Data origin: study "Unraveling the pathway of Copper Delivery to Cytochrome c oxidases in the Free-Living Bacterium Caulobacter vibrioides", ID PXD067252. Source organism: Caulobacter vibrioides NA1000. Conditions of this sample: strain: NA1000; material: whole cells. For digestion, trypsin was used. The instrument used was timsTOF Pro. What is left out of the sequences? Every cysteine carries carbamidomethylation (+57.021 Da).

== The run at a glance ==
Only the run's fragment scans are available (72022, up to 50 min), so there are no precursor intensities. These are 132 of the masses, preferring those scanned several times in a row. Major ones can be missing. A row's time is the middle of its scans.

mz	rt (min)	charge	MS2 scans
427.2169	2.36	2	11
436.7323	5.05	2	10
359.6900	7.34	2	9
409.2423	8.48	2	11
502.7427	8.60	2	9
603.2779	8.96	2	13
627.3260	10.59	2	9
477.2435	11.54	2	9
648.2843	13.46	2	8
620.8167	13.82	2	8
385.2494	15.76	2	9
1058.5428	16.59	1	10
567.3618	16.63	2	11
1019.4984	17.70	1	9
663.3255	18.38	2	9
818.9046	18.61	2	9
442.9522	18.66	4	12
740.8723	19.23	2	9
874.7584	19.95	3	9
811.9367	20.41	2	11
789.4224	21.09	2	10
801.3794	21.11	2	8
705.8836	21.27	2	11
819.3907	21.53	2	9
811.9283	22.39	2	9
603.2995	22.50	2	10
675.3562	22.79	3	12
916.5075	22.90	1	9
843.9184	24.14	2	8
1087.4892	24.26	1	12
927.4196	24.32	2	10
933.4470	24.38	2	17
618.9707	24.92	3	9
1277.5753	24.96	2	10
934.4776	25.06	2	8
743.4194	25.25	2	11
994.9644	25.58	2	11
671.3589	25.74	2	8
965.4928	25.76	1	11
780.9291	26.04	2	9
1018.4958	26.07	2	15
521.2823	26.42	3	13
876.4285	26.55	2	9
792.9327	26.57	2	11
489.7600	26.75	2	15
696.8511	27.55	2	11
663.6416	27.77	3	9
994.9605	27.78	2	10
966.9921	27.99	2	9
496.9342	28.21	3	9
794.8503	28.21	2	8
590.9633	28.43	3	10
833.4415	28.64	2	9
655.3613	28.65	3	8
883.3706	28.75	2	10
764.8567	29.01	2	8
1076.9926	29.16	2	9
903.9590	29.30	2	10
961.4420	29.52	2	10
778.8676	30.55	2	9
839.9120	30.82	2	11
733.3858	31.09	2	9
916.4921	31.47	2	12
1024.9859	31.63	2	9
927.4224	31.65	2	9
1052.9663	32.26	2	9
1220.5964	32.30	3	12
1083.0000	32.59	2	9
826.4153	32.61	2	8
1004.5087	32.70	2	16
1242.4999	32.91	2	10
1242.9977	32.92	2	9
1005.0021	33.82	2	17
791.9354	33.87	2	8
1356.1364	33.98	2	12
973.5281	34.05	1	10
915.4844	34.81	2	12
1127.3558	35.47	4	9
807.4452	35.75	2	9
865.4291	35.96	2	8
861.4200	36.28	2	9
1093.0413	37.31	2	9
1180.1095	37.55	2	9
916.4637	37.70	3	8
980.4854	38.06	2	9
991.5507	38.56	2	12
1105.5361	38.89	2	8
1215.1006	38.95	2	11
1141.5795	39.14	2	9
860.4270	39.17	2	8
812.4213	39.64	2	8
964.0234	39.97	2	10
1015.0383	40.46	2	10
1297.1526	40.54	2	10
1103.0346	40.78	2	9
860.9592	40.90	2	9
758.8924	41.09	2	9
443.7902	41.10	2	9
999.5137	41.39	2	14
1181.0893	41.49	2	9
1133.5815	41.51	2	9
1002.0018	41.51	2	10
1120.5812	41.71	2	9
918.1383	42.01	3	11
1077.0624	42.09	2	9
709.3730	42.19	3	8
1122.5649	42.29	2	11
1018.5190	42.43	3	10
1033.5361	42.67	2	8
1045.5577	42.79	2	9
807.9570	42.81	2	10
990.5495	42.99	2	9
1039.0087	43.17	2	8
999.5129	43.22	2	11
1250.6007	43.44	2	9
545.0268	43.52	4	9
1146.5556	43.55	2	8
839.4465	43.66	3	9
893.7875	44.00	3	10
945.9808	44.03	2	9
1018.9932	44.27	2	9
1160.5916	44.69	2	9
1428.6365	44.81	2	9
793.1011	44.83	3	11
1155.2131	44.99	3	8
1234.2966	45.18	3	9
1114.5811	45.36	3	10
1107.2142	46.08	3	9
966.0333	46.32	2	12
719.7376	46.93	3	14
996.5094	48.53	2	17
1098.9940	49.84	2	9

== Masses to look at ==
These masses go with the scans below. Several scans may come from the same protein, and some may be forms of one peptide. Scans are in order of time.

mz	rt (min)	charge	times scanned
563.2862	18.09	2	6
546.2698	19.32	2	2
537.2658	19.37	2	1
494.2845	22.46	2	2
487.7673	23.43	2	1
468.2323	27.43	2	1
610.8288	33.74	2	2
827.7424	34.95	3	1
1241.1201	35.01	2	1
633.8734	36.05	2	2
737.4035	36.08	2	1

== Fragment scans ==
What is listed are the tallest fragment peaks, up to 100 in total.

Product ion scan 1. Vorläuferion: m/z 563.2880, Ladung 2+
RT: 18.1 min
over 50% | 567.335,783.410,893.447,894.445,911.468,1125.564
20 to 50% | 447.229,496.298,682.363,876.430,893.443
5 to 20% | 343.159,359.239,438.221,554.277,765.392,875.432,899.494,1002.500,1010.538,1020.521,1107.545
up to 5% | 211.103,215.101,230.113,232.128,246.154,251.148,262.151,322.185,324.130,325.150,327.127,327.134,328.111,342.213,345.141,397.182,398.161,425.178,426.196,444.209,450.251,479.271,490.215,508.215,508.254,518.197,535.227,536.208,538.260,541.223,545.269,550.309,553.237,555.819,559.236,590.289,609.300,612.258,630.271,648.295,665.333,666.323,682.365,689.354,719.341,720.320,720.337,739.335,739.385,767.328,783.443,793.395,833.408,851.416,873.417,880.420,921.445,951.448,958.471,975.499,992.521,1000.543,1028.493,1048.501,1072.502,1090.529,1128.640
Ions assigned: 783.41 -> y(7) | 911.47 -> y(8) | 893.45 -> y(8)-H2O | 894.45 -> y(8)-NH3 | 1125.56 -> precursor | 567.34 -> y(5) | 682.36 -> y(6) | 447.23 -> y(8)-H2O^2+ | 496.30 -> y(4) | 359.24 -> y(3) | 343.16 -> b(3) | 765.39 -> y(7)-H2O | 554.28 -> precursor-H2O^2+ | 1010.54 -> y(9) | 767.33 -> b(7) | 246.15 -> y(2) | 559.24 -> b(5) | 444.21 -> b(4) | 215.10 -> b(2) | 541.22 -> b(5)-H2O | 550.31 -> y(5)-NH3 | 880.42 -> b(8) | 630.27 -> b(6) | 425.18 -> internal TDAH | 426.20 -> b(4)-H2O | 739.34 -> a(7) | 951.45 -> b(9) | 479.27 -> y(4)-NH3 | 345.14 -> internal QTD | 665.33 -> y(6)-NH3 | 992.52 -> y(9)-H2O | 324.13 -> internal DAH | 327.13 -> internal QTD-H2O | 322.19 -> internal AHL | 230.11 -> internal QT | 612.26 -> b(6)-H2O | 342.21 -> y(3)-NH3 | 325.15 -> b(3)-H2O | 251.15 -> internal HL
Peptide call: DVQTDAHLAR
Reliability: very strong, 99%
Alternative assignments: nothing close
Source protein: Succinate dehydrogenase flavoprotein subunit (CCNA_03642, A0A0H3CCQ9)

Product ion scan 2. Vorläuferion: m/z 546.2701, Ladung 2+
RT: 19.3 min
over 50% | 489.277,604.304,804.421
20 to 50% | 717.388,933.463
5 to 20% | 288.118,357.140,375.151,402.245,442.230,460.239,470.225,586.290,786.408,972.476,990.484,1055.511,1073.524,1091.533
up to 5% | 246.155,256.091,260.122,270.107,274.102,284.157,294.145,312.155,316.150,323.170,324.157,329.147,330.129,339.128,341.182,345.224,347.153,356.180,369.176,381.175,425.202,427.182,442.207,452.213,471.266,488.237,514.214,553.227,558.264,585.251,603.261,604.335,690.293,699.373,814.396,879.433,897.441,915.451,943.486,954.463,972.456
Ions assigned: 604.30 -> y(6) | 804.42 -> y(8) | 489.28 -> y(5) | 717.39 -> y(7) | 933.46 -> y(9) | 1091.53 -> precursor | 402.25 -> y(4) | 990.48 -> y(10) | 288.12 -> b(3) | 375.15 -> b(4) | 357.14 -> b(4)-H2O | 972.48 -> y(10)-H2O | 586.29 -> y(6)-H2O | 470.23 -> b(5)-H2O | 460.24 -> a(5) | 786.41 -> y(8)-H2O | 915.45 -> y(9)-H2O | 274.10 -> internal GES | 488.24 -> b(5) | 603.26 -> b(6) | 345.22 -> y(3) | 270.11 -> b(3)-H2O | 246.16 -> y(2) | 585.25 -> b(6)-H2O | 347.15 -> a(4) | 699.37 -> y(7)-H2O | 256.09 -> internal GES-H2O | 316.15 -> internal SLD | 260.12 -> a(3) | 471.27 -> y(5)-H2O | 294.15 -> y(6)-NH3^2+ | 690.29 -> b(7)
Peptide call: TGESLDSGVAR
Reliability: very strong, 99%
Alternative assignments: nothing close
Source protein: Succinate dehydrogenase flavoprotein subunit (CCNA_03642, A0A0H3CCQ9)

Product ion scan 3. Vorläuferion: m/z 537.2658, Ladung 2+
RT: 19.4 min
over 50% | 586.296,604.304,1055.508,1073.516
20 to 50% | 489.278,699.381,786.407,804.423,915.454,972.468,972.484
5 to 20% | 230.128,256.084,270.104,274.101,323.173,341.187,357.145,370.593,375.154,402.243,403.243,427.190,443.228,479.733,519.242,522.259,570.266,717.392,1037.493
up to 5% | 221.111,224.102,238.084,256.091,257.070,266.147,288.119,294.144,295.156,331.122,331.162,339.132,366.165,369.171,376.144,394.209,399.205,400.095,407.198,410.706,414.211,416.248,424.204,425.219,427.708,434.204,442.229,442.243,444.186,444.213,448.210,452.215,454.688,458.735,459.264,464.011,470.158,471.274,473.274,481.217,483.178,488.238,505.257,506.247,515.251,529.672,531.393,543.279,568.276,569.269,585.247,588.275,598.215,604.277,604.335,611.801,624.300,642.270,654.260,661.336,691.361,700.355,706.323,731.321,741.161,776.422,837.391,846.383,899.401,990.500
Ions assigned: 586.30 -> y(6) | 1073.52 -> precursor | 786.41 -> y(8) | 489.28 -> y(5) | 915.45 -> y(9) | 699.38 -> y(7) | 972.47 -> y(10) | 274.10 -> internal GES | 402.24 -> y(4) | 357.15 -> b(4)-H2O | 375.15 -> b(4) | 270.10 -> b(3)-H2O | 341.19 -> y(7)-H2O^2+ | 569.27 -> y(6)-NH3 | 585.25 -> b(6) | 256.09 -> internal GES-H2O | 288.12 -> b(3) | 654.26 -> b(7)-H2O | 488.24 -> b(5) | 568.28 -> y(6)-H2O | 899.40 -> b(10) | 471.27 -> y(5)-H2O
Peptide call: TGESLD[Dehydrated]SGVAR
Reliability: weak, 45%
Alternative assignments: TGES[Dehydrated]LDSGVAR - weak, 40%
The doubt is over which residue is modified.
Source protein: Succinate dehydrogenase flavoprotein subunit (CCNA_03642, A0A0H3CCQ9)

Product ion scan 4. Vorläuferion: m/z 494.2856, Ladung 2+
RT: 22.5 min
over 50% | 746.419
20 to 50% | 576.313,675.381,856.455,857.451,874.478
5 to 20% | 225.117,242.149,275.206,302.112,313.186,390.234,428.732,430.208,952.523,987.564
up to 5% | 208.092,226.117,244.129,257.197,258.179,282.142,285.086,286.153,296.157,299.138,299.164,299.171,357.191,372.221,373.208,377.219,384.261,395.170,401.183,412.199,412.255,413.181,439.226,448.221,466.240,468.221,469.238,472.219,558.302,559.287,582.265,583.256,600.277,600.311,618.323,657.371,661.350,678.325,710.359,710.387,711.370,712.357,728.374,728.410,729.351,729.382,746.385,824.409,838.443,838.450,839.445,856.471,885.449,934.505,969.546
Ions assigned: 746.42 -> y(6) | 576.31 -> y(4) | 857.45 -> y(7)-NH3 | 675.38 -> y(5) | 874.48 -> y(7) | 275.21 -> y(2) | 987.56 -> precursor | 390.23 -> y(3) | 428.73 -> y(7)-H2O^2+ | 242.15 -> b(2) | 313.19 -> b(3) | 430.21 -> internal WDK | 302.11 -> internal WD | 472.22 -> internal AVWD | 401.18 -> internal VWD | 728.41 -> y(6)-H2O | 244.13 -> internal DK | 412.26 -> b(4) | 558.30 -> y(4)-H2O | 559.29 -> y(4)-NH3 | 357.19 -> internal AVW | 657.37 -> y(5)-H2O | 372.22 -> y(3)-H2O | 299.17 -> internal QAV | 384.26 -> a(4) | 257.20 -> y(2)-H2O | 286.15 -> internal VW | 856.47 -> y(7)-H2O | 258.18 -> y(2)-NH3 | 296.16 -> b(3)-NH3 | 373.21 -> y(3)-NH3
Peptide call: LQAVWDKK
Reliability: very strong, 99%
Alternative assignments: nothing close
Source protein: Succinate dehydrogenase flavoprotein subunit (CCNA_03642, A0A0H3CCQ9)

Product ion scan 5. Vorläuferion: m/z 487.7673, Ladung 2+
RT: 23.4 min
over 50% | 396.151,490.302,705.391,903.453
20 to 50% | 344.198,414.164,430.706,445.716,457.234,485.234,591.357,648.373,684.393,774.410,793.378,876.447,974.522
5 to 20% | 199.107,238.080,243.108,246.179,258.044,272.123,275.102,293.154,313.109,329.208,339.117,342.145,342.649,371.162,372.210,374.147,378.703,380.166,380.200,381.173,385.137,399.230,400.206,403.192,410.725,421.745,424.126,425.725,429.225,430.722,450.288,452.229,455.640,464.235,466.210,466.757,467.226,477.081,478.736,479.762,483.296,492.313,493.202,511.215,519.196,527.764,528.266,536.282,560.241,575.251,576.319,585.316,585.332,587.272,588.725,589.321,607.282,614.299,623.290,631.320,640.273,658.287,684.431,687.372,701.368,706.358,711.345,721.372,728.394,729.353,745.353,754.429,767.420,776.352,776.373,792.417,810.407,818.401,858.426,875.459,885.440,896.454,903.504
Ions assigned: 490.30 -> y(4) | 705.39 -> y(7) | 485.23 -> b(6) | 974.52 -> precursor | 774.41 -> y(8)-H2O | 591.36 -> y(5) | 648.37 -> y(6) | 344.20 -> y(7)-H2O^2+ | 467.23 -> b(6)-H2O | 729.35 -> b(8) | 687.37 -> y(7)-H2O | 792.42 -> y(8) | 858.43 -> y(9)-NH3 | 875.46 -> y(9) | 711.35 -> b(8)-H2O | 810.41 -> b(9)-H2O | 429.23 -> y(9)-H2O^2+ | 246.18 -> y(2)
Peptide call: VT[Dehydrated]SGGTPFVK
Reliability: moderate, 75%
Alternative assignments: VTS[Dehydrated]GGTPFVK - very weak, 15%
The doubt is over which residue is modified.
Source protein: Stomatin/prohibitin-related protein (CCNA_02619, A0A0H3CA87)

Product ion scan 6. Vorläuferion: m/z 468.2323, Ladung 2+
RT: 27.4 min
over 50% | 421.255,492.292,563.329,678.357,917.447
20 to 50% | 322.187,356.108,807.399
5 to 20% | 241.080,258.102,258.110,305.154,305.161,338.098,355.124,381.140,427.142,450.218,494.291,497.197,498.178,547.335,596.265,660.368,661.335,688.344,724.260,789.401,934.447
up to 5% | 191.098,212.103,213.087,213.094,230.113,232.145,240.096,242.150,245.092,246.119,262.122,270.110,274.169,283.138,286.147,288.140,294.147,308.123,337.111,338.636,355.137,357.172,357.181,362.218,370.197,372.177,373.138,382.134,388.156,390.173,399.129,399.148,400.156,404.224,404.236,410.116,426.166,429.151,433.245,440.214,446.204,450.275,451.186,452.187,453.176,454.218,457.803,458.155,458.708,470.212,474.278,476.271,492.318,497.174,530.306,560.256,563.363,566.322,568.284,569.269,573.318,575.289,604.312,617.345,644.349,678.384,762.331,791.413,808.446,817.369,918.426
Ions assigned: 678.36 -> y(6) | 492.29 -> y(4) | 563.33 -> y(5) | 421.26 -> y(3) | 322.19 -> y(2) | 356.11 -> b(3)-NH3 | 807.40 -> y(7) | 427.14 -> b(4)-NH3 | 497.20 -> b(5)-H2O | 498.18 -> b(5)-NH3 | 355.12 -> b(3)-H2O | 596.27 -> b(6)-H2O | 305.16 -> y(2)-NH3 | 241.08 -> b(2)-NH3 | 258.11 -> b(2) | 661.34 -> y(6)-NH3 | 426.17 -> b(4)-H2O | 240.10 -> b(2)-H2O | 373.14 -> b(3) | 230.11 -> a(2) | 242.15 -> internal AAV
Peptide call: QEDAAVFR
Reliability: very strong, 99%
Alternative assignments: nothing close
Source protein: Succinate dehydrogenase flavoprotein subunit (CCNA_03642, A0A0H3CCQ9)

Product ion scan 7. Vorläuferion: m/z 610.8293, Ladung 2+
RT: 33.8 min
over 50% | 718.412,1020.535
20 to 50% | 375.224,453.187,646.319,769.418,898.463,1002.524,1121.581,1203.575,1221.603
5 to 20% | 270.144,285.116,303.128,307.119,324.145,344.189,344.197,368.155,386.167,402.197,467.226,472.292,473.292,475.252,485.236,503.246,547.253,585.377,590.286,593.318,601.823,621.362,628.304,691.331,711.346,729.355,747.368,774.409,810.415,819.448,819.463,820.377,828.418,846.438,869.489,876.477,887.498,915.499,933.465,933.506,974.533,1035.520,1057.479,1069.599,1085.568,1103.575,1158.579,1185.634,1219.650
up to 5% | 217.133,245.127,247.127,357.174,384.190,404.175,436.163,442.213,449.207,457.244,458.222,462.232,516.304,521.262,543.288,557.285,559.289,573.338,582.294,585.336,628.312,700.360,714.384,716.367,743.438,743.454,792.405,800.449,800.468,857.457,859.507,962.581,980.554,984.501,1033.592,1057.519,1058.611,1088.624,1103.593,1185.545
Ions assigned: 718.41 -> y(6) | 1020.54 -> y(10) | 375.22 -> y(3) | 1002.52 -> y(10)-H2O | 1121.58 -> y(11) | 585.38 -> internal PFVKI | 1103.58 -> y(11)-H2O | 933.51 -> y(9) | 485.24 -> b(6)-H2O | 503.25 -> b(6) | 846.44 -> b(9) | 747.37 -> b(8) | 876.48 -> y(8) | 472.29 -> internal PFVK | 819.46 -> y(7) | 344.20 -> internal PFV | 729.36 -> b(8)-H2O | 828.42 -> b(9)-H2O | 601.82 -> precursor-H2O^2+ | 303.13 -> internal TSGG | 270.14 -> b(3)-H2O | 402.20 -> b(5) | 1069.60 -> b(11)-H2O | 621.36 -> y(5) | 974.53 -> b(10) | 915.50 -> y(9)-H2O | 475.25 -> a(6) | 384.19 -> b(5)-H2O | 245.13 -> internal PF | 247.13 -> y(2) | 217.13 -> internal PF-CO | 582.29 -> b(7)-H2O
Peptide call: VTSGGTPFVKID
Reliability: very strong, 99%
Alternative assignments: nothing close
Source protein: Stomatin/prohibitin-related protein (CCNA_02619, A0A0H3CA87)
Further peaks fit a co-eluting peptide: NWNELIRPEKPQIETGADATR (4+), giving 462.23 -> y(4) | 590.29 -> y(6) | 820.38 -> y(8) | 933.47 -> y(9) | 1158.58 -> y(11)

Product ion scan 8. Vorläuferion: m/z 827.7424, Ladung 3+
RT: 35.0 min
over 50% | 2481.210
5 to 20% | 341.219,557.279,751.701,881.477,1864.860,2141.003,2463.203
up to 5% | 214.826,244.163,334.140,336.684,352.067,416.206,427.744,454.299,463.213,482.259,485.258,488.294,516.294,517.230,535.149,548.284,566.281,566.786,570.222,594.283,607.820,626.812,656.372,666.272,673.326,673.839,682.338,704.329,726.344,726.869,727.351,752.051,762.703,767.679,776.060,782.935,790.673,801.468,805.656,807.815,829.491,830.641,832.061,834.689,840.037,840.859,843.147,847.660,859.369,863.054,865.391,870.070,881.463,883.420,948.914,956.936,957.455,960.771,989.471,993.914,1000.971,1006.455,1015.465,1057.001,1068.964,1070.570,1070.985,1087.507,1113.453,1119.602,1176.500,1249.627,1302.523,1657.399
Ions assigned: 2481.21 -> precursor | 2141.00 -> b(18) | 341.22 -> y(3) | 751.70 -> y(19)^3+ | 1864.86 -> b(16) | 557.28 -> b(9)-H2O^2+ | 1070.99 -> b(18)^2+ | 682.34 -> b(11)^2+ | 548.28 -> b(4) | 244.16 -> y(2) | 673.33 -> b(11)-H2O^2+ | 516.29 -> internal YRPV | 454.30 -> y(4) | 881.46 -> b(7) | 840.86 -> b(14)^2+ | 1249.63 -> y(11) | 566.28 -> b(9)^2+
Peptide call: IDYRPVHSYTMSDDIAYIPPK
Reliability: very strong, 99%
Alternative assignments: nothing close
Source protein: Succinate dehydrogenase flavoprotein subunit (CCNA_03642, A0A0H3CCQ9)

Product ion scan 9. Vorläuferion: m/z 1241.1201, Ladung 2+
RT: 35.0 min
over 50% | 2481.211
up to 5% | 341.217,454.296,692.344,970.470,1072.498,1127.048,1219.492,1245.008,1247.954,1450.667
Ions assigned: 2481.21 -> precursor | 1127.05 -> y(19)^2+ | 1450.67 -> b(12) | 454.30 -> y(4) | 341.22 -> y(3)
Peptide call: IDYRPVHSYTMSDDIAYIPPK
Reliability: weak, 60%
Alternative assignments: nothing close
Source protein: Succinate dehydrogenase flavoprotein subunit (CCNA_03642, A0A0H3CCQ9), if the peptide is right

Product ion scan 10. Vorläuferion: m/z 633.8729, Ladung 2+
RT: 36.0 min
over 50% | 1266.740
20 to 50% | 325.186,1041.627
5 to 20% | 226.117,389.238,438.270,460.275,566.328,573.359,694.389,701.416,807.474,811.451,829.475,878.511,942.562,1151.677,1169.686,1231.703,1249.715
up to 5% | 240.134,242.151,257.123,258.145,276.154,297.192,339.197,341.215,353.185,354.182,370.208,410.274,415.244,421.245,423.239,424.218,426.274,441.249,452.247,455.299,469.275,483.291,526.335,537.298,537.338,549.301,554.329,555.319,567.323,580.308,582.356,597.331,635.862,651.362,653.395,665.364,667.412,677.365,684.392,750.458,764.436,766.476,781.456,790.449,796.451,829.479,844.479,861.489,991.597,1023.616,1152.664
Ions assigned: 1266.74 -> precursor | 1041.63 -> y(9) | 325.19 -> b(3) | 942.56 -> y(8) | 226.12 -> b(2) | 460.28 -> y(4) | 573.36 -> y(5) | 438.27 -> b(4) | 389.24 -> y(3) | 878.51 -> b(8) | 694.39 -> b(6) | 701.42 -> y(6) | 807.47 -> b(7) | 1169.69 -> y(10) | 1151.68 -> y(10)-H2O | 566.33 -> b(5) | 258.15 -> y(2)-H2O | 276.15 -> y(2) | 677.37 -> b(6)-NH3 | 370.21 -> internal LQQ | 410.27 -> a(4) | 991.60 -> b(9) | 861.49 -> b(8)-NH3 | 549.30 -> b(5)-NH3 | 1152.66 -> y(10)-NH3 | 421.25 -> b(4)-NH3 | 341.22 -> internal QVL | 297.19 -> a(3) | 1023.62 -> y(9)-H2O | 483.29 -> internal LQQL | 257.12 -> internal QQ | 684.39 -> y(6)-NH3 | 790.45 -> b(7)-NH3 | 242.15 -> internal LQ | 469.28 -> internal QVLQ | 415.24 -> y(7)^2+ | 829.48 -> y(7)
Peptide call: PQVLQQLAIEK
Reliability: very strong, 99%
Alternative assignments: nothing close
Source protein: Stomatin/prohibitin-related protein (CCNA_02619, A0A0H3CA87)

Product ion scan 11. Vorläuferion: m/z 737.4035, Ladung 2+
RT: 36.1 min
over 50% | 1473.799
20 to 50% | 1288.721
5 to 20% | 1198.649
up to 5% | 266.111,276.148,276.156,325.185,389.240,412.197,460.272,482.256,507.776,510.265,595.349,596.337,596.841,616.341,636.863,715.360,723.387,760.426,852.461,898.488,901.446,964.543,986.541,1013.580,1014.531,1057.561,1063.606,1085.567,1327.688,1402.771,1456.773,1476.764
Ions assigned: -
Peptide call: unknown

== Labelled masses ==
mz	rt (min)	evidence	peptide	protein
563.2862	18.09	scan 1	DVQTDAHLAR	Succinate dehydrogenase flavoprotein subunit (A0A0H3CCQ9)
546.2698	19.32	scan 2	TGESLDSGVAR	Succinate dehydrogenase flavoprotein subunit (A0A0H3CCQ9)
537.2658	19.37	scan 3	TGESLD[Dehydrated]SGVAR (site uncertain)	Succinate dehydrogenase flavoprotein subunit (A0A0H3CCQ9)
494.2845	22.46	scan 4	LQAVWDKK	Succinate dehydrogenase flavoprotein subunit (A0A0H3CCQ9)
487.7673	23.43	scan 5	VT[Dehydrated]SGGTPFVK (site uncertain)	Stomatin/prohibitin-related protein (A0A0H3CA87)
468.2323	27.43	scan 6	QEDAAVFR	Succinate dehydrogenase flavoprotein subunit (A0A0H3CCQ9)
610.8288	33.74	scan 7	VTSGGTPFVKID	Stomatin/prohibitin-related protein (A0A0H3CA87)
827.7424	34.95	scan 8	IDYRPVHSYTMSDDIAYIPPK	Succinate dehydrogenase flavoprotein subunit (A0A0H3CCQ9)
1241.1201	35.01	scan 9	IDYRPVHSYTMSDDIAYIPPK (uncertain)	Succinate dehydrogenase flavoprotein subunit (A0A0H3CCQ9), if the peptide is right
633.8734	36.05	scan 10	PQVLQQLAIEK	Stomatin/prohibitin-related protein (A0A0H3CA87)
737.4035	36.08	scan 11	unknown	-

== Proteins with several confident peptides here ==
- Scans 1, 2, 3, 4, 6 and 8: 5 peptides of Succinate dehydrogenase flavoprotein subunit (CCNA_03642, A0A0H3CCQ9). These scans cover residues 435-444, 469-495 and 571-591 of its 595 residues. Scan 9 may belong here too.
- Scans 5, 7 and 10: 3 peptides of Stomatin/prohibitin-related protein (CCNA_02619, A0A0H3CA87). These scans cover residues 272-282 and 290-301 of its 301 residues.